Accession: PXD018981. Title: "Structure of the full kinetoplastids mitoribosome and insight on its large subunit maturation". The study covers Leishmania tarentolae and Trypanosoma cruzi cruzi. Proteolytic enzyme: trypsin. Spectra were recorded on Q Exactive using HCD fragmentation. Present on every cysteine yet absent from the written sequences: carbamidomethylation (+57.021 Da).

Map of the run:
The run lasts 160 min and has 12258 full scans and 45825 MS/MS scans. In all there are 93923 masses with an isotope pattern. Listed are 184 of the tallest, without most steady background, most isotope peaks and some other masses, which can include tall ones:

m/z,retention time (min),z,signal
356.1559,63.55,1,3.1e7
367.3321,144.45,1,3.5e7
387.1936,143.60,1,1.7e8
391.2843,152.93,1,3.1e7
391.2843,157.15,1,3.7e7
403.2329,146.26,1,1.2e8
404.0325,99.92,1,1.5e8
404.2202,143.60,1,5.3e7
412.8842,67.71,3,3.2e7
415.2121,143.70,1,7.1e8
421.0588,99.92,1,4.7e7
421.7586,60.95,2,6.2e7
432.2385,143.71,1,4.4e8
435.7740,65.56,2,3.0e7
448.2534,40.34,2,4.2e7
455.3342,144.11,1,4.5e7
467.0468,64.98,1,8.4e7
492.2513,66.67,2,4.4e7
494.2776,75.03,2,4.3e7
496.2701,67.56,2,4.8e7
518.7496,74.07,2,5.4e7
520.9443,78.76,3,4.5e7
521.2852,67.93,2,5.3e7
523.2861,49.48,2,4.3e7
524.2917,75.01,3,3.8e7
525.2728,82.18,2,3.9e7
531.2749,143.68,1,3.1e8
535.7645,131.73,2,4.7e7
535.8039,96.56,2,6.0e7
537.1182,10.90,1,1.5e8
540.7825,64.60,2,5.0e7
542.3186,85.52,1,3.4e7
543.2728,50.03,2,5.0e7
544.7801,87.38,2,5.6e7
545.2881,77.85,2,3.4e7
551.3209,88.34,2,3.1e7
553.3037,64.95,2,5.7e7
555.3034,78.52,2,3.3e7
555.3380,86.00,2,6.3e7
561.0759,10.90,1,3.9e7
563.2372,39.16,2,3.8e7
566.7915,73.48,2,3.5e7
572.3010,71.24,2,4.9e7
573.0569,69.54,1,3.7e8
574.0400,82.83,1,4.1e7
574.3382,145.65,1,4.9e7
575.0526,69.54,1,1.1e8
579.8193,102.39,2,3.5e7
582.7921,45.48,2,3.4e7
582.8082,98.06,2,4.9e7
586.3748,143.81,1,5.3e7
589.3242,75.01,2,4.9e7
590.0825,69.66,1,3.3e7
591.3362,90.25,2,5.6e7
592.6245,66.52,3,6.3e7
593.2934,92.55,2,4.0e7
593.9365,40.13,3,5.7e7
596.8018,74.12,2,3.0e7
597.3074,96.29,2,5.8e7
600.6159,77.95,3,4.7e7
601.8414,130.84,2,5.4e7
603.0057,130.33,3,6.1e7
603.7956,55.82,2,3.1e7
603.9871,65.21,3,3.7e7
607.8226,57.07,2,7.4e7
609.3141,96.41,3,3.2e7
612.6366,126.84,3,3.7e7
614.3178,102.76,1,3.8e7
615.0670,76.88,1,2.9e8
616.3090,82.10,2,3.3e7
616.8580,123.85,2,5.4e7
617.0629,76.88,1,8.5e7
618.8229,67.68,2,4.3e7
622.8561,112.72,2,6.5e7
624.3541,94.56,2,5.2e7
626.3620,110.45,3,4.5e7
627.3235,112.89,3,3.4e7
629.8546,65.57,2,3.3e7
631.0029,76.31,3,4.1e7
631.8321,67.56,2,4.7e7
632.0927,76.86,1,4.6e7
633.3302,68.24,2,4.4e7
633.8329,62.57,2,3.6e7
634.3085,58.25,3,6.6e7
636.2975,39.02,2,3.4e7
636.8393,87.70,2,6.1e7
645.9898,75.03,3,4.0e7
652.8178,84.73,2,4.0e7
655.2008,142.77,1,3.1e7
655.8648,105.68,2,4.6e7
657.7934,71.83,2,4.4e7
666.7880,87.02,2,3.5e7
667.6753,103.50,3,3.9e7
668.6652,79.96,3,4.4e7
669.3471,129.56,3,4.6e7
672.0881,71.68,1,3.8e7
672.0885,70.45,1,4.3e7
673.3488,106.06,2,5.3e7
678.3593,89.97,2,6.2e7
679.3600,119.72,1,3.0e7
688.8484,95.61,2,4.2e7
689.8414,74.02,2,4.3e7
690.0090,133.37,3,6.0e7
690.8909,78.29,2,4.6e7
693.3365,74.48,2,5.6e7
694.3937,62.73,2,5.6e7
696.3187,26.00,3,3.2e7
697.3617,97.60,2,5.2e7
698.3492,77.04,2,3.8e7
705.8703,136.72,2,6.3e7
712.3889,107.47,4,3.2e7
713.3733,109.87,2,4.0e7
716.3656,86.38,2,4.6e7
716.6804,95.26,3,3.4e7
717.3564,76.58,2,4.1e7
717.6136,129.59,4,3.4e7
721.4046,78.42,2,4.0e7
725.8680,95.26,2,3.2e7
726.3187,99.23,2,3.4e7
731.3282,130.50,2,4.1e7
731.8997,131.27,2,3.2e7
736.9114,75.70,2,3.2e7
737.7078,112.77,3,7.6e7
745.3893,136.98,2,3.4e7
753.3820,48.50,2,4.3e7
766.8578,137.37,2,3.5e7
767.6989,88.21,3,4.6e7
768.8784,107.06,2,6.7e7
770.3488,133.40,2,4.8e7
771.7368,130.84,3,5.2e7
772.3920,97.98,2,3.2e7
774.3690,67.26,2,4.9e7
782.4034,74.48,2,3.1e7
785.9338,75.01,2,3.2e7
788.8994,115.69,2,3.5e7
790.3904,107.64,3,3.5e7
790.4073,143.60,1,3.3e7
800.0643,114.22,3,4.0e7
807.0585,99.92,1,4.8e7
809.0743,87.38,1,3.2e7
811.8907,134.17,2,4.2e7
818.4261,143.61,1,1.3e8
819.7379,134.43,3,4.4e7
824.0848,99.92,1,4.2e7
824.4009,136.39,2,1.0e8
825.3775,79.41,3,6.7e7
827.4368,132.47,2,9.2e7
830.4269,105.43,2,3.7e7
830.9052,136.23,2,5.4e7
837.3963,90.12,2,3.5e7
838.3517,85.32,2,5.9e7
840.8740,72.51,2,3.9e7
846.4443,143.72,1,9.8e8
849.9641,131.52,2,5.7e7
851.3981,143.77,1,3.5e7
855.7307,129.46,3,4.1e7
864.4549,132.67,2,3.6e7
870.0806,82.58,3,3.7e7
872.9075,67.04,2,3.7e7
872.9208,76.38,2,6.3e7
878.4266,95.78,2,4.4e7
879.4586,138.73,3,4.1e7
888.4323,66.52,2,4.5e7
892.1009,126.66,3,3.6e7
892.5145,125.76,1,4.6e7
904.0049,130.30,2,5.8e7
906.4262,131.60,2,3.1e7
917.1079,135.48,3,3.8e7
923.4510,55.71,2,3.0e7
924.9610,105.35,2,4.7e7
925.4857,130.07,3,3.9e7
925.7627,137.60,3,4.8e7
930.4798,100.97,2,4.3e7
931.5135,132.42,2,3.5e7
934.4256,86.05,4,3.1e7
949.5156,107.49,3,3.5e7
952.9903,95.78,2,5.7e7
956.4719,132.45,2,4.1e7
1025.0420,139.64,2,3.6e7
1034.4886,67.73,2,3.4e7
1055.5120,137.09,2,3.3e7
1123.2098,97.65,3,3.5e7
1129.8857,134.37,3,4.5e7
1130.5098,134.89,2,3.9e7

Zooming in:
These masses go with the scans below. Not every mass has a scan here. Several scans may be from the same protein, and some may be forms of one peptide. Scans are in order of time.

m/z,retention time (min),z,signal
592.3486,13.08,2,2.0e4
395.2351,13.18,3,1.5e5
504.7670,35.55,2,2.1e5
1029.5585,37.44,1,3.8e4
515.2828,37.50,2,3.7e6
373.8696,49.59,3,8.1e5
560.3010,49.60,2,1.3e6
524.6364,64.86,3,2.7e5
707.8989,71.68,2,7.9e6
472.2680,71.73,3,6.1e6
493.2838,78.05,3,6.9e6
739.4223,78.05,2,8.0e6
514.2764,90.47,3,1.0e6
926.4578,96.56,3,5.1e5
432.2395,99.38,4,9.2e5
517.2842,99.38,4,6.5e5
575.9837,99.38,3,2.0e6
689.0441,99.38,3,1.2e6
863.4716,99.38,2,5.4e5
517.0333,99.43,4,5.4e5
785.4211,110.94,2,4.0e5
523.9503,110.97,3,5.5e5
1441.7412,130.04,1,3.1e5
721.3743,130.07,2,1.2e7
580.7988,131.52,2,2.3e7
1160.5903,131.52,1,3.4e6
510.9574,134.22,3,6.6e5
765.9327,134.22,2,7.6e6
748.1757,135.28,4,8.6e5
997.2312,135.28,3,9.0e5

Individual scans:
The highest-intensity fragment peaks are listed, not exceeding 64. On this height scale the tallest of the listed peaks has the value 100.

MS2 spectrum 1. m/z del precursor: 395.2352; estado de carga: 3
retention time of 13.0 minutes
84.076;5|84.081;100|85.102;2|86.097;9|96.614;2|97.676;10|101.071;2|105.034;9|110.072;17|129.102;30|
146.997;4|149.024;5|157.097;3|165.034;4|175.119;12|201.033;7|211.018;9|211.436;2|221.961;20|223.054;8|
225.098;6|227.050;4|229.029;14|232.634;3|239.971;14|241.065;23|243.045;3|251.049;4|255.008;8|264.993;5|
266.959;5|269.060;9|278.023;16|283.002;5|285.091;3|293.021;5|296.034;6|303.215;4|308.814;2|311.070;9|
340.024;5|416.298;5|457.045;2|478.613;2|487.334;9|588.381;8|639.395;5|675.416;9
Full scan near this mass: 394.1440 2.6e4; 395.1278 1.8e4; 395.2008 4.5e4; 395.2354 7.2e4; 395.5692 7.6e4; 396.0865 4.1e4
Sequences that fit:
1. KGVSHSTAIKR: confident
Protein: Uncharacterized protein (LtaPh_1500700, A0A640KBX9)
Assigned peaks: 175.119 = y1, 303.215 = y2, 416.298 = y3, 487.334 = y4, 588.381 = y5, 675.416 = y6, 84.081 = imm(K-NH3), 86.097 = imm(L/I), 110.072 = imm(H)

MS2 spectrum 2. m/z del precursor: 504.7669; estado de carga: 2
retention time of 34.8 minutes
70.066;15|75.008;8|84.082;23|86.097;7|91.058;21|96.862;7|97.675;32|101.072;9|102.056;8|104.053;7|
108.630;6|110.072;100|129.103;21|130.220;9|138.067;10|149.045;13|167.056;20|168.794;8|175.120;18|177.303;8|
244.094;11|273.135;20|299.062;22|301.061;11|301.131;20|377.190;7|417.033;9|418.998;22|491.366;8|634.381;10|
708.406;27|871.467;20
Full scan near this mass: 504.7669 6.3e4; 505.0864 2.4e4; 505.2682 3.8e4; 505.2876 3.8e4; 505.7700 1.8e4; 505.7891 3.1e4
Sequences that fit:
1. HYYELKR: fairly confident
Protein: Uncharacterized protein (LtaPh_1500700, A0A640KBX9)
Assigned peaks: 175.120 = y1, 708.406 = y5, 871.467 = y6, 301.131 = b2, 273.135 = a2, 84.082 = imm(K-NH3), 86.097 = imm(L/I), 102.056 = imm(E), 110.072 = imm(H)

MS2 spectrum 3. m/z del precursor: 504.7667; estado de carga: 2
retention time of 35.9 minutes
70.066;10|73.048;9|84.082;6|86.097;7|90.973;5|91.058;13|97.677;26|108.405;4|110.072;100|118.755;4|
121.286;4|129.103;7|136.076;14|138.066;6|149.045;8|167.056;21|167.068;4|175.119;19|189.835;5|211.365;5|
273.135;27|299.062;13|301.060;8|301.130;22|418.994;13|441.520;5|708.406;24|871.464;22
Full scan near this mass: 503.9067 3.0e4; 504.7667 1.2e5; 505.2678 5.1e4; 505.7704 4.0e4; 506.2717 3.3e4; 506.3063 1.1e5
The same precursor as scan 2. Shared peaks include scan 2's b2, y1, y5 and y6.
Sequences that fit:
1. HYYELKR: confident
Protein: Uncharacterized protein (LtaPh_1500700, A0A640KBX9)
Assigned peaks: 175.119 = y1, 708.406 = y5, 871.464 = y6, 301.130 = b2, 273.135 = a2, 84.082 = imm(K-NH3), 86.097 = imm(L/I), 110.072 = imm(H), 136.076 = imm(Y)

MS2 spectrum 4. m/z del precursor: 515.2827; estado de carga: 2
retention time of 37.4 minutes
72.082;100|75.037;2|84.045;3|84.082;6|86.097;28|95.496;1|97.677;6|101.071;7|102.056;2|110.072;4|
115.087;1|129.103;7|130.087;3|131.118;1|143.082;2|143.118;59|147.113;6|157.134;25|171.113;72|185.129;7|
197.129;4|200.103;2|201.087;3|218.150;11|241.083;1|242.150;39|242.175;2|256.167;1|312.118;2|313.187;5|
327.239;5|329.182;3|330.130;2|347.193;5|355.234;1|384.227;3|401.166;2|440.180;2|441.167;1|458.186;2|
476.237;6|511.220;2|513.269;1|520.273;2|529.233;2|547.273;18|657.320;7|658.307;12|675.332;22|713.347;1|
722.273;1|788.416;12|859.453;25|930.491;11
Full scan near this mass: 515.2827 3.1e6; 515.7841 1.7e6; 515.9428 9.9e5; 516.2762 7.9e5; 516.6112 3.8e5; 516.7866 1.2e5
Sequences that fit:
1. VAAIQAEEAK: confident
Protein: Uncharacterized protein (LtaPh_1500700, A0A640KBX9)
Assigned peaks: 147.113 = y1, 218.150 = y2, 347.193 = y3, 476.237 = y4, 547.273 = y5, 675.332 = y6, 788.416 = y7, 859.453 = y8, 930.491 = y9, 171.113 = b2, 242.150 = b3, 355.234 = b4, 129.103 = y1-H2O, 130.087 = y1-NH3, 329.182 = y3-H2O, 657.320 = y6-H2O, 658.307 = y6-NH3, 143.118 = a2, 327.239 = a4, 115.087 = int. AA-CO, 143.082 = int. AA, 157.134 = int. AI-CO, 185.129 = int. AI, 200.103 = int. QA, 201.087 = int. AE, 256.167 = int. AAI, 312.118 = int. AEE-H2O, 313.187 = int. AIQ, 330.130 = int. AEE, 384.227 = int. AAIQ, 401.166 = int. AEEA, 458.186 = int. QAEE, 72.082 = imm(V), 84.045 = imm(E-H2O), 84.082 = imm(K-NH3), 86.097 = imm(L/I), 101.071 = imm(Q), 102.056 = imm(E)

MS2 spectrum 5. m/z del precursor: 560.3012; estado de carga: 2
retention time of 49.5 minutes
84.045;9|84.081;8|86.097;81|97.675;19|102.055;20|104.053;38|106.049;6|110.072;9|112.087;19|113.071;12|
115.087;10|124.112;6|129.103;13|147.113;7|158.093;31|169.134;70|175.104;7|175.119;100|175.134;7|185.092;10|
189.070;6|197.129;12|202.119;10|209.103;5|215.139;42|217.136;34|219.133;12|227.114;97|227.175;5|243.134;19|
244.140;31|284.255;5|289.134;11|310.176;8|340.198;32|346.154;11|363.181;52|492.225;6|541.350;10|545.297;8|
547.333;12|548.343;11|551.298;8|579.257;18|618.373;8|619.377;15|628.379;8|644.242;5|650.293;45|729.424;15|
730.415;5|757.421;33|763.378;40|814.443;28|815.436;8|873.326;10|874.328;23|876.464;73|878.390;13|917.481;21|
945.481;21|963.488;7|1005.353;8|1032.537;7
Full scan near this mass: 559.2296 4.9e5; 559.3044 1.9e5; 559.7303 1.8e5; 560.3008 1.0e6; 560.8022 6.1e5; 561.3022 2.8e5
Sequences that fit:
1. SRLLASEGMR: confident
Protein: Uncharacterized protein (LtaPh_1500700, A0A640KBX9)
Assigned peaks: 175.119 = y1, 363.181 = y3, 492.225 = y4, 579.257 = y5, 650.293 = y6, 763.378 = y7, 876.464 = y8, 244.140 = b2, 541.350 = b5, 628.379 = b6, 757.421 = b7, 814.443 = b8, 945.481 = b9, 158.093 = y1-NH3, 289.134 = y2-NH3, 346.154 = y3-NH3, 227.114 = b2-NH3, 340.198 = b3-NH3, 729.424 = a7, 551.298 = p-H2O²⁺, 189.070 = int. GM, 227.175 = int. LL, 84.045 = imm(E-H2O), 86.097 = imm(L/I), 102.055 = imm(E), 104.053 = imm(M), 112.087 = imm(R-NH3)

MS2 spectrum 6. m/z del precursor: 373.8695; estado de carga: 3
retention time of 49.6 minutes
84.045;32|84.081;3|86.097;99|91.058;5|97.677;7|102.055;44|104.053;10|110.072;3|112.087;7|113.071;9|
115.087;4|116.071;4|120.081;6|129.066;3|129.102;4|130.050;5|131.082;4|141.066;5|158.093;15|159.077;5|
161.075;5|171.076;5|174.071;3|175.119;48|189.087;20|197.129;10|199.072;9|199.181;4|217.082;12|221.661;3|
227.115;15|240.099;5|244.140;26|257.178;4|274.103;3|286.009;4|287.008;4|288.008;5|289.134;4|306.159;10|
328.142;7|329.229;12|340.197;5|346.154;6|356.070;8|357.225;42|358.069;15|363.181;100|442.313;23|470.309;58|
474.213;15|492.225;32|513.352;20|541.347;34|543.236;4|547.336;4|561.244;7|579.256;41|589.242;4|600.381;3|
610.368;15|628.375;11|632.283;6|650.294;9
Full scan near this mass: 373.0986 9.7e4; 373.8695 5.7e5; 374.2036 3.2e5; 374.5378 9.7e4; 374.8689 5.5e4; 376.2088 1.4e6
The same neutral mass as scan 5, at another charge and at about the same time. Recurring here: that scan's b2, b5, b6, y1, y3, y4, y5 and y6.
Sequences that fit:
1. SRLLASEGMR: confident
Protein: Uncharacterized protein (LtaPh_1500700, A0A640KBX9)
Assigned peaks: 175.119 = y1, 306.159 = y2, 363.181 = y3, 492.225 = y4, 579.256 = y5, 650.294 = y6, 244.140 = b2, 357.225 = b3, 470.309 = b4, 541.347 = b5, 628.375 = b6, 158.093 = y1-NH3, 289.134 = y2-NH3, 346.154 = y3-NH3, 474.213 = y4-H2O, 561.244 = y5-H2O, 632.283 = y6-H2O, 227.115 = b2-NH3, 340.197 = b3-NH3, 610.368 = b6-H2O, 329.229 = a3, 442.313 = a4, 513.352 = a5, 600.381 = a6, 131.082 = int. AS-CO, 141.066 = int. AS-H2O, 159.077 = int. AS, 189.087 = int. SE-CO, 199.072 = int. SE-H2O, 217.082 = int. SE, 274.103 = int. SEG, 84.045 = imm(E-H2O), 86.097 = imm(L/I), 102.055 = imm(E), 104.053 = imm(M), 112.087 = imm(R-NH3)

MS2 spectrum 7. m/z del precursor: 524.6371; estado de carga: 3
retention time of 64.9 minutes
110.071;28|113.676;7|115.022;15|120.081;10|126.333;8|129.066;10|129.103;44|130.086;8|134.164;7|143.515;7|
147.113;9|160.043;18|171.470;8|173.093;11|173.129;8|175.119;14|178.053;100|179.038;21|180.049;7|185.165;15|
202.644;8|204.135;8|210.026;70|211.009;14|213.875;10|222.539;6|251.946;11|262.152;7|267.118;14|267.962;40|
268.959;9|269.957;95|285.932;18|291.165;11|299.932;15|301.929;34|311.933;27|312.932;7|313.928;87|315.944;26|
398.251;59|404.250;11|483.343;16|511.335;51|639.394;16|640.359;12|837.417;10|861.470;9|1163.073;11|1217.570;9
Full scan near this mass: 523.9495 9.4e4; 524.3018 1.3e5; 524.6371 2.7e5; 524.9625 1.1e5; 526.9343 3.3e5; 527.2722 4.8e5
Sequences that fit:
1. RVAAIQAEEAKLSGK via the M+1 peak: confident
Protein: Uncharacterized protein (LtaPh_1500700, A0A640KBX9)
Assigned peaks: 147.113 = y1, 204.135 = y2, 291.165 = y3, 404.250 = y4, 861.470 = y8, 398.251 = b4, 511.335 = b5, 639.394 = b6, 129.103 = y1-H2O, 130.086 = y1-NH3, 483.343 = a5

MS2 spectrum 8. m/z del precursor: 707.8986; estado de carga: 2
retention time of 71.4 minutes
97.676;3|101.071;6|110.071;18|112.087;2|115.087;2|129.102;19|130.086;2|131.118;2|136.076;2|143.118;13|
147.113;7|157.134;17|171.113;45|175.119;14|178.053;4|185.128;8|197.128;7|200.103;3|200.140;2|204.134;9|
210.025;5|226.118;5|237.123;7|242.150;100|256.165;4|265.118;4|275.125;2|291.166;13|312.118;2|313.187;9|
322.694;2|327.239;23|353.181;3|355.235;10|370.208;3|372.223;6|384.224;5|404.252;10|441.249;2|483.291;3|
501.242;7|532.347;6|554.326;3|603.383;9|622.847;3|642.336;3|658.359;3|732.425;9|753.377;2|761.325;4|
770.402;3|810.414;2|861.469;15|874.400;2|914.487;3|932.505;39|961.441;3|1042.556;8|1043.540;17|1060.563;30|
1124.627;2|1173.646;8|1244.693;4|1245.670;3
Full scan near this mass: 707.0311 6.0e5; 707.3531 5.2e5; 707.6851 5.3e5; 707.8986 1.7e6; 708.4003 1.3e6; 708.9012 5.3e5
Against scan 4, the neutral mass is about 385.23 Da heavier. The peaks in common include that scan's b2, b3, b4 and y1. Shifted by that mass: that scan's y2 to 603.383 (y6 here), y3 to 732.425 (y7 here), y4 to 861.469 (y8 here), y5 to 932.505 (y9 here), y6 to 1060.563 (y10 here).
Sequences that fit:
1. VAAIQAEEAKLSGK: confident
Protein: Uncharacterized protein (LtaPh_1500700, A0A640KBX9)
Assigned peaks: 147.113 = y1, 204.134 = y2, 291.166 = y3, 404.252 = y4, 532.347 = y5, 603.383 = y6, 732.425 = y7, 861.469 = y8, 932.505 = y9, 1060.563 = y10, 1173.646 = y11, 1244.693 = y12, 622.847 = y12²⁺, 658.359 = y13²⁺, 171.113 = b2, 242.150 = b3, 355.235 = b4, 483.291 = b5, 554.326 = b6, 1124.627 = b11, 129.102 = y1-H2O, 130.086 = y1-NH3, 914.487 = y9-H2O, 1042.556 = y10-H2O, 1043.540 = y10-NH3, 143.118 = a2, 327.239 = a4, 157.134 = int. AI-CO, 185.128 = int. AI, 200.103 = int. QA, 200.140 = int. AK, 256.165 = int. AAI, 313.187 = int. AIQ, 384.224 = int. AAIQ, 101.071 = imm(Q)

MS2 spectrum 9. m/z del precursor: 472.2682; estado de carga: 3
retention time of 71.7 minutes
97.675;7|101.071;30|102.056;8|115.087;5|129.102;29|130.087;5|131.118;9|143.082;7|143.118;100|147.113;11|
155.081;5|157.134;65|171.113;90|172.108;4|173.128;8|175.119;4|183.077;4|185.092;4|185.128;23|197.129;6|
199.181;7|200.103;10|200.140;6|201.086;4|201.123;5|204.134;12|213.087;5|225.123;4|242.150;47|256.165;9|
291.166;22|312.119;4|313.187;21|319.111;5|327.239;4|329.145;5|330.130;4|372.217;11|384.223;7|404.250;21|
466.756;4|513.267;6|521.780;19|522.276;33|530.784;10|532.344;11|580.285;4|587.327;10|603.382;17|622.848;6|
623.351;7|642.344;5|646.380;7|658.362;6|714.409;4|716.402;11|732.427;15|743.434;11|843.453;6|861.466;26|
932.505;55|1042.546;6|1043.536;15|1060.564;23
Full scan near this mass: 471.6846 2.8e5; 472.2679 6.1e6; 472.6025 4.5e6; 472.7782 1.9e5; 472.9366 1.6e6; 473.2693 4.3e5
Same neutral mass as scan 8, in a different charge state and at about the same time. Recurring here: that scan's y5, y6, y7, y8, y9, y10, y12²⁺ and y13²⁺.
Sequences that fit:
1. VAAIQAEEAKLSGK: confident
Protein: Uncharacterized protein (LtaPh_1500700, A0A640KBX9)
Assigned peaks: 147.113 = y1, 204.134 = y2, 291.166 = y3, 404.250 = y4, 532.344 = y5, 603.382 = y6, 732.427 = y7, 861.466 = y8, 932.505 = y9, 466.756 = y9²⁺, 1060.564 = y10, 530.784 = y10²⁺, 587.327 = y11²⁺, 622.848 = y12²⁺, 658.362 = y13²⁺, 171.113 = b2, 242.150 = b3, 129.102 = y1-H2O, 130.087 = y1-NH3, 714.409 = y7-H2O, 843.453 = y8-H2O, 1042.546 = y10-H2O, 1043.536 = y10-NH3, 521.780 = y10-H2O²⁺, 522.276 = y10-NH3²⁺, 143.118 = a2, 115.087 = int. AA-CO, 143.082 = int. AA, 157.134 = int. AI-CO, 172.108 = int. QA-CO, 173.128 = int. LS-CO, 183.077 = int. AE-H2O, 185.128 = int. AI, 200.103 = int. QA, 200.140 = int. AK, 201.086 = int. AE, 201.123 = int. LS, 256.165 = int. AAI, 312.119 = int. AEE-H2O, 313.187 = int. AIQ, 329.145 = int. QAE, 330.130 = int. AEE, 384.223 = int. AAIQ, 101.071 = imm(Q), 102.056 = imm(E), 623.351 = y12²⁺ M+1

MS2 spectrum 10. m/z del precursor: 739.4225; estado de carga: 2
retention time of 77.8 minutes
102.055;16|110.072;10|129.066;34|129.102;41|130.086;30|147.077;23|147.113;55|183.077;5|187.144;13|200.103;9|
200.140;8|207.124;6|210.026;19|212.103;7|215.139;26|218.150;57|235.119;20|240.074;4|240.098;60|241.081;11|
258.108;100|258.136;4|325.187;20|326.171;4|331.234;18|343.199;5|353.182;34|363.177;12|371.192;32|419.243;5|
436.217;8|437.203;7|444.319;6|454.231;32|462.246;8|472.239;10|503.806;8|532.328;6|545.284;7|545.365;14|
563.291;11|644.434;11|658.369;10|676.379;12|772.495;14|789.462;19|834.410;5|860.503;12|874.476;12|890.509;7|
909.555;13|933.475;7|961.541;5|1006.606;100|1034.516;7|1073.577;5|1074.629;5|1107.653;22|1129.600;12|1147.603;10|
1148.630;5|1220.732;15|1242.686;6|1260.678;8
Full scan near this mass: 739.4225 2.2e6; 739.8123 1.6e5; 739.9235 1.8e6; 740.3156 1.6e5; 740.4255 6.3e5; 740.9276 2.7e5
Sequences that fit:
1. EQLTPHQVTLLAK: confident
Protein: Uncharacterized protein (LtaPh_1500700, A0A640KBX9)
Assigned peaks: 147.113 = y1, 218.150 = y2, 331.234 = y3, 444.319 = y4, 545.365 = y5, 644.434 = y6, 772.495 = y7, 909.555 = y8, 1006.606 = y9, 503.806 = y9²⁺, 1107.653 = y10, 1220.732 = y11, 258.108 = b2, 371.192 = b3, 472.239 = b4, 834.410 = b7, 933.475 = b8, 1034.516 = b9, 1147.603 = b10, 129.102 = y1-H2O, 130.086 = y1-NH3, 200.140 = y2-H2O, 240.098 = b2-H2O, 241.081 = b2-NH3, 353.182 = b3-H2O, 454.231 = b4-H2O, 1129.600 = b10-H2O, 1242.686 = b11-H2O, 102.055 = a1, 343.199 = a3, 187.144 = int. LT-CO, 207.124 = int. PH-CO, 215.139 = int. LT, 235.119 = int. PH, 363.177 = int. PHQ, 462.246 = int. PHQV, 563.291 = int. PHQVT, 676.379 = int. PHQVTL, 110.072 = imm(H)

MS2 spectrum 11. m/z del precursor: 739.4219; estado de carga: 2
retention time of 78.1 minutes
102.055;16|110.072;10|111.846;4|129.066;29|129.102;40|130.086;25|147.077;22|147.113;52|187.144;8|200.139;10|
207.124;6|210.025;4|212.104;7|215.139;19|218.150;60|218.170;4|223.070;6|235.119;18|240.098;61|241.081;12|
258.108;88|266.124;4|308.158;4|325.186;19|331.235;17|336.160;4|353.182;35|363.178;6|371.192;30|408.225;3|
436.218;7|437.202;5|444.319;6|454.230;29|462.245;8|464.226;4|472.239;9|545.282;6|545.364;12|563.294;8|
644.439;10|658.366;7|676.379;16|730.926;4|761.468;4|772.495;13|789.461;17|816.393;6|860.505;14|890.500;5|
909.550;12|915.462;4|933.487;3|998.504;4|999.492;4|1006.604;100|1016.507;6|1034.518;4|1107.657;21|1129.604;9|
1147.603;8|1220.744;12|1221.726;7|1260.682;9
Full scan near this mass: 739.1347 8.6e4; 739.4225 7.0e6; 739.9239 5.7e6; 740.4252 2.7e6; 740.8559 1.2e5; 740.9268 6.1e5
The same precursor as scan 10 and at about the same time. The peaks in common include scan 10's y4, y5, y6, y7, y8, y9, y10 and y11.
Sequences that fit:
1. EQLTPHQVTLLAK: confident
Protein: Uncharacterized protein (LtaPh_1500700, A0A640KBX9)
Assigned peaks: 147.113 = y1, 218.150 = y2, 331.235 = y3, 444.319 = y4, 545.364 = y5, 644.439 = y6, 772.495 = y7, 909.550 = y8, 1006.604 = y9, 1107.657 = y10, 1220.744 = y11, 258.108 = b2, 371.192 = b3, 472.239 = b4, 933.487 = b8, 1034.518 = b9, 1147.603 = b10, 1260.682 = b11, 129.102 = y1-H2O, 130.086 = y1-NH3, 200.139 = y2-H2O, 240.098 = b2-H2O, 241.081 = b2-NH3, 353.182 = b3-H2O, 454.230 = b4-H2O, 816.393 = b7-H2O, 915.462 = b8-H2O, 1016.507 = b9-H2O, 1129.604 = b10-H2O, 102.055 = a1, 187.144 = int. LT-CO, 207.124 = int. PH-CO, 215.139 = int. LT, 235.119 = int. PH, 266.124 = int. HQ, 363.178 = int. PHQ, 462.245 = int. PHQV, 464.226 = int. TPHQ, 563.294 = int. PHQVT, 676.379 = int. PHQVTL, 110.072 = imm(H)

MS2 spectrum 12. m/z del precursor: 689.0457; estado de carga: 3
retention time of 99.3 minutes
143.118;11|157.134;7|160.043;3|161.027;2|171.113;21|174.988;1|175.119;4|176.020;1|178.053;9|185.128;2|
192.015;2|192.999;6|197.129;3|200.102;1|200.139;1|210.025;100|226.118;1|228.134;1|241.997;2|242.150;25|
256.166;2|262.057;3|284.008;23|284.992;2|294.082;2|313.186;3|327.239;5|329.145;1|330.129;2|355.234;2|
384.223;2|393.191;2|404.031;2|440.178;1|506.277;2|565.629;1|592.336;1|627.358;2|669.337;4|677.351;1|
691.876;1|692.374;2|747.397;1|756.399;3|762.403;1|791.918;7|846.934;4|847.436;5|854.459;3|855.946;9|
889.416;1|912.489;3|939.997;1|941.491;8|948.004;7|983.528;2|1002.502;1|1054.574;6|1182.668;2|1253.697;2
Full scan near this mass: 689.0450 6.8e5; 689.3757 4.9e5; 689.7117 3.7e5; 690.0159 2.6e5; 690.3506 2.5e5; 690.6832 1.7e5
Relative to scan 9, the neutral mass is about 650.33 Da heavier. Recurring here: scan 9's b2 and b3. Moved by the same mass: scan 9's y2 to 854.459 (y7 here), y3 to 941.491 (y8 here), y4 to 1054.574 (y9 here), y5 to 1182.668 (y10 here), y6 to 1253.697 (y11 here).
Sequences that fit:
1. VAAIQAEEAKLSGKYISMR: confident
Protein: Uncharacterized protein (LtaPh_1500700, A0A640KBX9)
Assigned peaks: 175.119 = y1, 393.191 = y3, 506.277 = y4, 669.337 = y5, 854.459 = y7, 941.491 = y8, 1054.574 = y9, 1182.668 = y10, 1253.697 = y11, 627.358 = y11²⁺, 691.876 = y12²⁺, 756.399 = y13²⁺, 791.918 = y14²⁺, 855.946 = y15²⁺, 912.489 = y16²⁺, 948.004 = y17²⁺, 983.528 = y18²⁺, 171.113 = b2, 242.150 = b3, 355.234 = b4, 747.397 = y13-H2O²⁺, 846.934 = y15-H2O²⁺, 847.436 = y15-NH3²⁺, 143.118 = a2, 327.239 = a4, 157.134 = int. AI-CO, 185.128 = int. AI, 200.102 = int. QA, 200.139 = int. AK, 256.166 = int. AAI, 313.186 = int. AIQ, 329.145 = int. QAE, 330.129 = int. AEE, 384.223 = int. AAIQ, 692.374 = y12²⁺ M+1

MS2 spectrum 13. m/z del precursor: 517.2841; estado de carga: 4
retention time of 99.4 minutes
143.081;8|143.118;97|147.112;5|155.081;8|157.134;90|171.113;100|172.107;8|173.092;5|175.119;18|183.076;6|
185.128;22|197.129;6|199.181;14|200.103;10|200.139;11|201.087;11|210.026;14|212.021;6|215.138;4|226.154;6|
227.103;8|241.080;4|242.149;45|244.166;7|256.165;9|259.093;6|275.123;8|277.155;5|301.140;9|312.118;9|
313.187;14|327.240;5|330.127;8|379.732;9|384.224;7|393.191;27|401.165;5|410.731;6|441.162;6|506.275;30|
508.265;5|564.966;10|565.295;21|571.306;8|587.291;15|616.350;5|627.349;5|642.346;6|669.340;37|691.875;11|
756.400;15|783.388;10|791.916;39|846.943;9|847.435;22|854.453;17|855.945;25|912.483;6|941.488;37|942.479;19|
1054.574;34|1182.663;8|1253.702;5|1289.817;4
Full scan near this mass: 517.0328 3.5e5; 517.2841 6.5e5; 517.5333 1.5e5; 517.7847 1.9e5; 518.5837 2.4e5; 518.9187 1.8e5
Sequences that fit:
1. VAAIQAEEAKLSGKYISMR via the M+1 peak: confident
Protein: Uncharacterized protein (LtaPh_1500700, A0A640KBX9)
Assigned peaks: 175.119 = y1, 393.191 = y3, 506.275 = y4, 669.340 = y5, 854.453 = y7, 941.488 = y8, 1054.574 = y9, 1182.663 = y10, 1253.702 = y11, 627.349 = y11²⁺, 691.875 = y12²⁺, 756.400 = y13²⁺, 791.916 = y14²⁺, 855.945 = y15²⁺, 912.483 = y16²⁺, 171.113 = b2, 242.149 = b3, 846.943 = y15-H2O²⁺, 847.435 = y15-NH3²⁺, 143.118 = a2, 143.081 = int. AA, 157.134 = int. AI-CO, 172.107 = int. QA-CO, 173.092 = int. AE-CO, 183.076 = int. AE-H2O, 185.128 = int. AI, 200.103 = int. QA, 200.139 = int. AK, 201.087 = int. AE, 241.080 = int. EE-H2O, 256.165 = int. AAI, 259.093 = int. EE, 277.155 = int. YI, 312.118 = int. AEE-H2O, 313.187 = int. AIQ, 330.127 = int. AEE, 384.224 = int. AAIQ, 401.165 = int. AEEA

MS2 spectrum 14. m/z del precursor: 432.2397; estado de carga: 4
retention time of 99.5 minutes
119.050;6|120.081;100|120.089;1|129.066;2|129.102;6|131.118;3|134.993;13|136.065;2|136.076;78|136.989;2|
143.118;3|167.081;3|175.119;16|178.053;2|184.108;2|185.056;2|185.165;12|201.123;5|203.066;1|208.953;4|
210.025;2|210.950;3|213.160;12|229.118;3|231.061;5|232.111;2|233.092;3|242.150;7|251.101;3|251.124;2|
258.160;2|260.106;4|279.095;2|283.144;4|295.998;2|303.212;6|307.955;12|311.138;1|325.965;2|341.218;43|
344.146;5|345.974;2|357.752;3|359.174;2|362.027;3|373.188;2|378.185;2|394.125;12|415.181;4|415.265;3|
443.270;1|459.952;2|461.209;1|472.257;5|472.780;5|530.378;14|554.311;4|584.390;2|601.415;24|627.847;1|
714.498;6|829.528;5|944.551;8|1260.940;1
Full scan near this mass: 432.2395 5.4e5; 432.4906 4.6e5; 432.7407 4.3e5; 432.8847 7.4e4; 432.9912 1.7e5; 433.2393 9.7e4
Sequences that fit:
1. VLQMFYDDLAVKKR: confident
Protein: Uncharacterized protein (LtaPh_1500700, A0A640KBX9)
Assigned peaks: 175.119 = y1, 303.212 = y2, 530.378 = y4, 601.415 = y5, 714.498 = y6, 357.752 = y6²⁺, 829.528 = y7, 415.265 = y7²⁺, 944.551 = y8, 472.780 = y8²⁺, 554.311 = y9²⁺, 627.847 = y10²⁺, 213.160 = b2, 341.218 = b3, 472.257 = b4, 584.390 = y5-NH3, 185.165 = a2, 201.123 = int. DL-CO, 203.066 = int. DD-CO, 229.118 = int. DL, 231.061 = int. DD, 232.111 = int. QM-CO, 242.150 = int. LQ, 260.106 = int. QM, 283.144 = int. FY-CO, 311.138 = int. FY, 344.146 = int. DDL, 373.188 = int. LQM, 394.125 = int. YDD, 415.181 = int. DDLA, 120.081 = imm(F), 136.076 = imm(Y)

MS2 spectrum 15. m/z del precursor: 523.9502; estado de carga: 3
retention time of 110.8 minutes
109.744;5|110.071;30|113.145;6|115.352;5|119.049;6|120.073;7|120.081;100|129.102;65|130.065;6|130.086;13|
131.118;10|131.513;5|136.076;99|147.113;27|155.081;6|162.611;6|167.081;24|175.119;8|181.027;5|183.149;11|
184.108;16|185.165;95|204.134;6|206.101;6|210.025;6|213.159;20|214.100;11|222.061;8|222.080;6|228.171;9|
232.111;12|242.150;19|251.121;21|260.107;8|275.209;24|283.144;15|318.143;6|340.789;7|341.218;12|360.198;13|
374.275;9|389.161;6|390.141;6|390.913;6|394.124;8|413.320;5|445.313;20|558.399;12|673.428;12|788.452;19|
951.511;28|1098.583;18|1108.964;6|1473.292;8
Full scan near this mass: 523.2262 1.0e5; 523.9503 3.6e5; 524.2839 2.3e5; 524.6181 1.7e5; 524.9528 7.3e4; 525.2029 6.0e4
Relative to scan 14, the neutral mass is about 156.10 Da lighter. Recurring here: that scan's b2 and b3. Shifted by that mass: scan 14's y2 to 147.113 (y1 here), y4 to 374.275 (y3 here), y5 to 445.313 (y4 here), y6 to 558.399 (y5 here), y7 to 673.428 (y6 here).
Sequences that fit:
1. VLQMFYDDLAVKK: confident
Protein: Uncharacterized protein (LtaPh_1500700, A0A640KBX9)
Assigned peaks: 147.113 = y1, 275.209 = y2, 374.275 = y3, 445.313 = y4, 558.399 = y5, 673.428 = y6, 788.452 = y7, 951.511 = y8, 1098.583 = y9, 213.159 = b2, 341.218 = b3, 129.102 = y1-H2O, 130.086 = y1-NH3, 185.165 = a2, 228.171 = int. VK, 232.111 = int. QM-CO, 242.150 = int. LQ, 260.107 = int. QM, 394.124 = int. YDD, 120.081 = imm(F), 136.076 = imm(Y)

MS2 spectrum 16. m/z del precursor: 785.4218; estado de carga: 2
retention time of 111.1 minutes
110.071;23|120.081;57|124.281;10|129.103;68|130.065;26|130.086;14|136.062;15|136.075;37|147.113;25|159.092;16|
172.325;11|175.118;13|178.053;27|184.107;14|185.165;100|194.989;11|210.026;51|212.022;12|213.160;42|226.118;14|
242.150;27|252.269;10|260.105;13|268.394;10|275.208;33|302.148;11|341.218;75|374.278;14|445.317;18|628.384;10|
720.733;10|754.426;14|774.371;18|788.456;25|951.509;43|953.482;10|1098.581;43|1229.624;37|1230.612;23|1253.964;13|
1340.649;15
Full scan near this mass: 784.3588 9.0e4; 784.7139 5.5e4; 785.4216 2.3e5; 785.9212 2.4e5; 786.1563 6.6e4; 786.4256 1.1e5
The same neutral mass as scan 15, at another charge and at about the same time. The peaks in common include that scan's b3, y1, y2, y3, y4, y7, y8 and y9.
Sequences that fit:
1. VLQMFYDDLAVKK: confident
Protein: Uncharacterized protein (LtaPh_1500700, A0A640KBX9)
Assigned peaks: 147.113 = y1, 275.208 = y2, 374.278 = y3, 445.317 = y4, 788.456 = y7, 951.509 = y8, 1098.581 = y9, 1229.624 = y10, 213.160 = b2, 341.218 = b3, 129.103 = y1-H2O, 130.086 = y1-NH3, 1340.649 = y11-NH3, 185.165 = a2, 242.150 = int. LQ, 260.105 = int. QM, 120.081 = imm(F), 136.075 = imm(Y)

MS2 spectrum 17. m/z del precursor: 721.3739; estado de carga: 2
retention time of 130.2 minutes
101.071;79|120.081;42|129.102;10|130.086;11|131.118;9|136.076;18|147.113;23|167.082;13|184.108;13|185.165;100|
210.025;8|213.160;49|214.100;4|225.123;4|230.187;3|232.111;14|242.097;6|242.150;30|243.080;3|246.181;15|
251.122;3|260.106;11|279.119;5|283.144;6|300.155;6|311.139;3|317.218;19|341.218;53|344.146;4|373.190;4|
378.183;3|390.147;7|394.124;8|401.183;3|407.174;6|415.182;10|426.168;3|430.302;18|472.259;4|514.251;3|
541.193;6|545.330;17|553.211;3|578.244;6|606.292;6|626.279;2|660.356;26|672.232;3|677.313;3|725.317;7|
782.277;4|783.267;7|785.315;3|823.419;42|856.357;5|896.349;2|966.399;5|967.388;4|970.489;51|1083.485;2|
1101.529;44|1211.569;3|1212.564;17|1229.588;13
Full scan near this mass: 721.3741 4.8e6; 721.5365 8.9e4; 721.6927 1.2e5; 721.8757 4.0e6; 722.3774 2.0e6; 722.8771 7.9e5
Relative to scan 15, the neutral mass is about 128.10 Da lighter. Recurring here: that scan's b2, b3 and y1. Moved by the same mass: that scan's y3 to 246.181 (y2 here), y4 to 317.218 (y3 here), y5 to 430.302 (y4 here), y6 to 545.330 (y5 here), y7 to 660.356 (y6 here).
Sequences that fit:
1. VLQMFYDDLAVK: confident
Protein: Uncharacterized protein (LtaPh_1500700, A0A640KBX9)
Assigned peaks: 147.113 = y1, 246.181 = y2, 317.218 = y3, 430.302 = y4, 545.330 = y5, 660.356 = y6, 823.419 = y7, 970.489 = y8, 1101.529 = y9, 1229.588 = y10, 213.160 = b2, 341.218 = b3, 472.259 = b4, 129.102 = y1-H2O, 130.086 = y1-NH3, 1211.569 = y10-H2O, 1212.564 = y10-NH3, 606.292 = y10-H2O²⁺, 185.165 = a2, 232.111 = int. QM-CO, 242.150 = int. LQ, 260.106 = int. QM, 283.144 = int. FY-CO, 300.155 = int. DLA, 311.139 = int. FY, 344.146 = int. DDL, 373.190 = int. LQM, 394.124 = int. YDD, 407.174 = int. QMF, 415.182 = int. DDLA, 426.168 = int. FYD, 541.193 = int. FYDD, 101.071 = imm(Q), 120.081 = imm(F), 136.076 = imm(Y)

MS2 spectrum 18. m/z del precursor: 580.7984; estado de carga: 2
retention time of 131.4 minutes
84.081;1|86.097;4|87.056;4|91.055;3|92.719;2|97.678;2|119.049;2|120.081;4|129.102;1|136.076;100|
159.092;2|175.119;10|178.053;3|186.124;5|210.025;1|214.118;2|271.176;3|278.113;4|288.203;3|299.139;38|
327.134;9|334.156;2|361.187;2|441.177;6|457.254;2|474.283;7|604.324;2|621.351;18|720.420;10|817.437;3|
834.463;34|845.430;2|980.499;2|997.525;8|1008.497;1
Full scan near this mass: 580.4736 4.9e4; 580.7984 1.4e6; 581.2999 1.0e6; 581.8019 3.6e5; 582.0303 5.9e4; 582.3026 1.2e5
Sequences that fit:
1. YYNVFWIR: confident
Protein: Uncharacterized protein (LtaPh_1500700, A0A640KBX9)
Assigned peaks: 175.119 = y1, 288.203 = y2, 474.283 = y3, 621.351 = y4, 720.420 = y5, 834.463 = y6, 997.525 = y7, 327.134 = b2, 441.177 = b3, 271.176 = y2-NH3, 457.254 = y3-NH3, 604.324 = y4-NH3, 817.437 = y6-NH3, 980.499 = y7-NH3, 299.139 = a2, 186.124 = int. NV-CO, 214.118 = int. NV, 278.113 = int. YN, 334.156 = int. FW, 361.187 = int. NVF, 86.097 = imm(L/I), 87.056 = imm(N), 120.081 = imm(F), 136.076 = imm(Y), 159.092 = imm(W)

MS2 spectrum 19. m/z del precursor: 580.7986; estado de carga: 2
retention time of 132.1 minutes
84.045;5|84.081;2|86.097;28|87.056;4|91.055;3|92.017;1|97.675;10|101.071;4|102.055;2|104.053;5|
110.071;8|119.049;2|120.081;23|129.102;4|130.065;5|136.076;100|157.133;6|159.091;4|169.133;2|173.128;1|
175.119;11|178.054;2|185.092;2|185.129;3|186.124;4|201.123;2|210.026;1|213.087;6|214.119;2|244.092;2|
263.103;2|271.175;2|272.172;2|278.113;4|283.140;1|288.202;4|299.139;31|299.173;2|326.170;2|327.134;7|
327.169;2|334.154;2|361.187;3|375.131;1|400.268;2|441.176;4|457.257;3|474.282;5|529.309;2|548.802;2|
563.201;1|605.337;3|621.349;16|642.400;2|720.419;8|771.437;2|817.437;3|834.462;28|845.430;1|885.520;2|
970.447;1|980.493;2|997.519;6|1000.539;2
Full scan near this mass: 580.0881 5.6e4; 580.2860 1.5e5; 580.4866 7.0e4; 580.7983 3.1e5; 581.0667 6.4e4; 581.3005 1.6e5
Same precursor as scan 18. Shared peaks include scan 18's b3, y1, y2, y3, y4, y5, y6 and y7.
Sequences that fit:
1. YYNVFWIR: confident
Protein: Uncharacterized protein (LtaPh_1500700, A0A640KBX9)
Assigned peaks: 175.119 = y1, 288.202 = y2, 474.282 = y3, 621.349 = y4, 720.419 = y5, 834.462 = y6, 997.519 = y7, 327.134 = b2, 441.176 = b3, 271.175 = y2-NH3, 457.257 = y3-NH3, 817.437 = y6-NH3, 980.493 = y7-NH3, 299.139 = a2, 186.124 = int. NV-CO, 214.119 = int. NV, 278.113 = int. YN, 334.154 = int. FW, 361.187 = int. NVF, 86.097 = imm(L/I), 87.056 = imm(N), 120.081 = imm(F), 136.076 = imm(Y), 159.091 = imm(W)

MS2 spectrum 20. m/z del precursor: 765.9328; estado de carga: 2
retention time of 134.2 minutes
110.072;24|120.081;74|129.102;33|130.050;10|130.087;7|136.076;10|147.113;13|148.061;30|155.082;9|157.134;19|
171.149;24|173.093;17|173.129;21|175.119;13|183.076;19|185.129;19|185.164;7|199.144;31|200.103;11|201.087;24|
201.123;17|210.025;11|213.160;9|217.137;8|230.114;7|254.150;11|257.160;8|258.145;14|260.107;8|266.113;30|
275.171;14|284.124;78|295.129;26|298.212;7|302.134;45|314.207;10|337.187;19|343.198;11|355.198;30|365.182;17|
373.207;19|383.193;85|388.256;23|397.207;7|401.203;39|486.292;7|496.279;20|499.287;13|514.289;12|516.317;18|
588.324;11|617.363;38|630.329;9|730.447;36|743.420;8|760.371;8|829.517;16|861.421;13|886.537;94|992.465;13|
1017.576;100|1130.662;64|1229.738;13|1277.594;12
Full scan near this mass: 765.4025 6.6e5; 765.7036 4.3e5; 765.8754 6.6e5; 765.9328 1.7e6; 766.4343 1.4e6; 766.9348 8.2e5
Sequences that fit:
1. EATVIMGVLTQLQK: confident
Protein: Uncharacterized protein (LtaPh_1500700, A0A640KBX9)
Assigned peaks: 147.113 = y1, 275.171 = y2, 388.256 = y3, 516.317 = y4, 617.363 = y5, 730.447 = y6, 829.517 = y7, 886.537 = y8, 1017.576 = y9, 1130.662 = y10, 1229.738 = y11, 201.087 = b2, 302.134 = b3, 401.203 = b4, 514.289 = b5, 129.102 = y1-H2O, 130.087 = y1-NH3, 257.160 = y2-H2O, 258.145 = y2-NH3, 499.287 = y4-NH3, 183.076 = b2-H2O, 284.124 = b3-H2O, 383.193 = b4-H2O, 496.279 = b5-H2O, 173.093 = a2, 373.207 = a4, 486.292 = a5, 173.129 = int. TV-CO, 185.164 = int. VI-CO, 201.123 = int. TV, 213.160 = int. VI, 230.114 = int. TQ, 314.207 = int. TVI, 343.198 = int. LTQ

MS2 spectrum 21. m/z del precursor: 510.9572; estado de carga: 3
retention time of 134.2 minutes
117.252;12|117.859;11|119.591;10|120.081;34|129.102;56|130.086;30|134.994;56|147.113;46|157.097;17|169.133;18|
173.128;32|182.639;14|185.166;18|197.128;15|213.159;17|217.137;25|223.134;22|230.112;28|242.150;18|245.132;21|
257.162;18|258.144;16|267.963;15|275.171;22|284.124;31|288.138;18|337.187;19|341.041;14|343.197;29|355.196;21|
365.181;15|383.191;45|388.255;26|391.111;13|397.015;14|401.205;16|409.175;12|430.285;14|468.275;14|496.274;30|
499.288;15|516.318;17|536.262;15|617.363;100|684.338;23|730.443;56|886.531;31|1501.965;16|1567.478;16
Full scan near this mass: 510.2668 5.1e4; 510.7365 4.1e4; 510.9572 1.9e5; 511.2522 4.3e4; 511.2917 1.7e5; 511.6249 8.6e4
The same neutral mass as scan 20, at another charge and at about the same time. Shared peaks include that scan's b4, y1, y2, y3, y4, y5, y6 and y8.
Sequences that fit:
1. EATVIMGVLTQLQK: confident
Protein: Uncharacterized protein (LtaPh_1500700, A0A640KBX9)
Assigned peaks: 147.113 = y1, 275.171 = y2, 388.255 = y3, 516.318 = y4, 617.363 = y5, 730.443 = y6, 886.531 = y8, 401.205 = b4, 129.102 = y1-H2O, 130.086 = y1-NH3, 257.162 = y2-H2O, 258.144 = y2-NH3, 499.288 = y4-NH3, 284.124 = b3-H2O, 383.191 = b4-H2O, 496.274 = b5-H2O, 684.338 = b7-H2O, 157.097 = int. GV, 185.166 = int. VI-CO, 213.159 = int. VI, 217.137 = int. IM-CO, 230.112 = int. TQ, 242.150 = int. QL, 245.132 = int. IM, 288.138 = int. MGV, 343.197 = int. LTQ

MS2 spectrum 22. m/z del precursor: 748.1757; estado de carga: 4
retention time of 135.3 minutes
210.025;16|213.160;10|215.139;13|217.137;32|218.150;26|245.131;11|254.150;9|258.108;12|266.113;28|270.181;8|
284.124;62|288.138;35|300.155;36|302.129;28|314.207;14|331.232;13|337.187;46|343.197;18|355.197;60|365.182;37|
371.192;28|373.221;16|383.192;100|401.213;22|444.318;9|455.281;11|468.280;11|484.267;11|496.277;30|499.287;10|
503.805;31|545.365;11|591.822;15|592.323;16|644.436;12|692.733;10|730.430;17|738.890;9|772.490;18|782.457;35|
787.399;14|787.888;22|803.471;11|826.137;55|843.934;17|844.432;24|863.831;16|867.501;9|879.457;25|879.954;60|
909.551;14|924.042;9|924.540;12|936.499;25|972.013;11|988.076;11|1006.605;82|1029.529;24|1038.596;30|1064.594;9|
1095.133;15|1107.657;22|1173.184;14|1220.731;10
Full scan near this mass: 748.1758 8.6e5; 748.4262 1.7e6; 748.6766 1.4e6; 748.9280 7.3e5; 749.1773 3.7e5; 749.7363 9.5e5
Against scan 10, this peptide measures about 1511.84 Da heavier. The peaks in common include that scan's y5, y6, y7, y8, y9, y9²⁺, y10 and y11.
Sequences that fit:
1. EATVIMGVLTQLQKEQLTPHQVTLLAK: confident
Protein: Uncharacterized protein (LtaPh_1500700, A0A640KBX9)
Assigned peaks: 218.150 = y2, 331.232 = y3, 444.318 = y4, 545.365 = y5, 644.436 = y6, 772.490 = y7, 909.551 = y8, 455.281 = y8²⁺, 1006.605 = y9, 503.805 = y9²⁺, 1107.657 = y10, 1220.731 = y11, 803.471 = y14²⁺, 867.501 = y15²⁺, 924.042 = y16²⁺, 988.076 = y17²⁺, 1038.596 = y18²⁺, 692.733 = y18³⁺, 1095.133 = y19²⁺, 730.430 = y19³⁺, 1173.184 = y21²⁺, 782.457 = y21³⁺, 826.137 = y22³⁺, 863.831 = y23³⁺, 314.207 = y3-NH3, 284.124 = b3-H2O, 383.192 = b4-H2O, 496.277 = b5-H2O, 213.160 = int. VI, 215.139 = int. LT, 217.137 = int. IM-CO, 245.131 = int. IM, 258.108 = int. EQ, 270.181 = int. GVL, 288.138 = int. MGV, 343.197 = int. LTQ, 371.192 = int. EQL, 499.287 = int. LQKE, 924.540 = y16²⁺ M+1

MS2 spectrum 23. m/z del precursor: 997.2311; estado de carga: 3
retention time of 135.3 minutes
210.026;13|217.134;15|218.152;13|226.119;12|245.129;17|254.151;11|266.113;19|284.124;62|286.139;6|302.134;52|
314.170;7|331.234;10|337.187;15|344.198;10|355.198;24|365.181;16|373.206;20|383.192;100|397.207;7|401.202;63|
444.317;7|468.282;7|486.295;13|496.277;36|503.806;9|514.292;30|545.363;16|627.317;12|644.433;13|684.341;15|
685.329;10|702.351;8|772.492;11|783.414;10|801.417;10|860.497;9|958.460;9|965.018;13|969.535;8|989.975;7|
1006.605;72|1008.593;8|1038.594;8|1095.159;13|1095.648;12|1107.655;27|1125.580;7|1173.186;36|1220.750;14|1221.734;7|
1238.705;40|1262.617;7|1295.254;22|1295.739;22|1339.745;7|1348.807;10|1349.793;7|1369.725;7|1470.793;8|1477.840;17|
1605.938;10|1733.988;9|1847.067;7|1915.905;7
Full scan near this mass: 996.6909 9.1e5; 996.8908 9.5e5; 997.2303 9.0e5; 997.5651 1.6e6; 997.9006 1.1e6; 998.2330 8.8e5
The same neutral mass as scan 22, at another charge and at about the same time. The peaks in common include scan 22's y6, y7, y9, y9²⁺, y10, y11, y18²⁺ and y21²⁺.
Sequences that fit:
1. EATVIMGVLTQLQKEQLTPHQVTLLAK: confident
Protein: Uncharacterized protein (LtaPh_1500700, A0A640KBX9)
Assigned peaks: 218.152 = y2, 331.234 = y3, 444.317 = y4, 545.363 = y5, 644.433 = y6, 772.492 = y7, 1006.605 = y9, 503.806 = y9²⁺, 1107.655 = y10, 1220.750 = y11, 1348.807 = y12, 1477.840 = y13, 1605.938 = y14, 1733.988 = y15, 1847.067 = y16, 1038.594 = y18²⁺, 1173.186 = y21²⁺, 1238.705 = y22²⁺, 1295.254 = y23²⁺, 302.134 = b3, 401.202 = b4, 514.292 = b5, 702.351 = b7, 801.417 = b8, 284.124 = b3-H2O, 383.192 = b4-H2O, 496.277 = b5-H2O, 627.317 = b6-H2O, 684.341 = b7-H2O, 783.414 = b8-H2O, 1125.580 = b11-H2O, 373.206 = a4, 486.295 = a5, 344.198 = int. VIM

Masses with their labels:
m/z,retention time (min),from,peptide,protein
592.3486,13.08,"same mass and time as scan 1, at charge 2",KGVSHSTAIKR,Uncharacterized protein (A0A640KBX9)
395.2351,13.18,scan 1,KGVSHSTAIKR,Uncharacterized protein (A0A640KBX9)
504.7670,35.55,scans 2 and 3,HYYELKR,Uncharacterized protein (A0A640KBX9)
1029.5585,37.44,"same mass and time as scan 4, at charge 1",VAAIQAEEAK,Uncharacterized protein (A0A640KBX9)
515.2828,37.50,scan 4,VAAIQAEEAK,Uncharacterized protein (A0A640KBX9)
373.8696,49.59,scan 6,SRLLASEGMR,Uncharacterized protein (A0A640KBX9)
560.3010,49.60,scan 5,SRLLASEGMR,Uncharacterized protein (A0A640KBX9)
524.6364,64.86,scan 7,RVAAIQAEEAKLSGK via the M+1 peak,Uncharacterized protein (A0A640KBX9)
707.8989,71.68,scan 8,VAAIQAEEAKLSGK,Uncharacterized protein (A0A640KBX9)
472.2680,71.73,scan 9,VAAIQAEEAKLSGK,Uncharacterized protein (A0A640KBX9)
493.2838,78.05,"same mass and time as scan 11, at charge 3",EQLTPHQVTLLAK,Uncharacterized protein (A0A640KBX9)
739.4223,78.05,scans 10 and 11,EQLTPHQVTLLAK,Uncharacterized protein (A0A640KBX9)
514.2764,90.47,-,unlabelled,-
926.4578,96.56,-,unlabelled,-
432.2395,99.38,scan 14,VLQMFYDDLAVKKR,Uncharacterized protein (A0A640KBX9)
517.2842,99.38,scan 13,VAAIQAEEAKLSGKYISMR via the M+1 peak,Uncharacterized protein (A0A640KBX9)
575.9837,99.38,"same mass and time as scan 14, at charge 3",VLQMFYDDLAVKKR,Uncharacterized protein (A0A640KBX9)
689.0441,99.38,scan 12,VAAIQAEEAKLSGKYISMR,Uncharacterized protein (A0A640KBX9)
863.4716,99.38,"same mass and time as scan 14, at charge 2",VLQMFYDDLAVKKR,Uncharacterized protein (A0A640KBX9)
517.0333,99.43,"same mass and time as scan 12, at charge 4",VAAIQAEEAKLSGKYISMR,Uncharacterized protein (A0A640KBX9)
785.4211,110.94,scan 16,VLQMFYDDLAVKK,Uncharacterized protein (A0A640KBX9)
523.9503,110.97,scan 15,VLQMFYDDLAVKK,Uncharacterized protein (A0A640KBX9)
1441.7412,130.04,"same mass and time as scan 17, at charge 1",VLQMFYDDLAVK,Uncharacterized protein (A0A640KBX9)
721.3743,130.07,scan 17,VLQMFYDDLAVK,Uncharacterized protein (A0A640KBX9)
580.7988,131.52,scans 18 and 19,YYNVFWIR,Uncharacterized protein (A0A640KBX9)
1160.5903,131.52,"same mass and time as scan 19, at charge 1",YYNVFWIR,Uncharacterized protein (A0A640KBX9)
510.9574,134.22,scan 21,EATVIMGVLTQLQK,Uncharacterized protein (A0A640KBX9)
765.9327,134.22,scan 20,EATVIMGVLTQLQK,Uncharacterized protein (A0A640KBX9)
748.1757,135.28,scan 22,EATVIMGVLTQLQKEQLTPHQVTLLAK,Uncharacterized protein (A0A640KBX9)
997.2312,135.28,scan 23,EATVIMGVLTQLQKEQLTPHQVTLLAK,Uncharacterized protein (A0A640KBX9)

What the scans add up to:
- Scans 1, 2, 3, 4, 5, 6, 7, 8, 9, 10, 11, 12, 13, 14, 15, 16, 17, 18, 19, 20, 21, 22 and 23: 14 peptides of Uncharacterized protein (LtaPh_1500700, A0A640KBX9). These scans cover residues 102-119 and 128-205 of its 320 residues.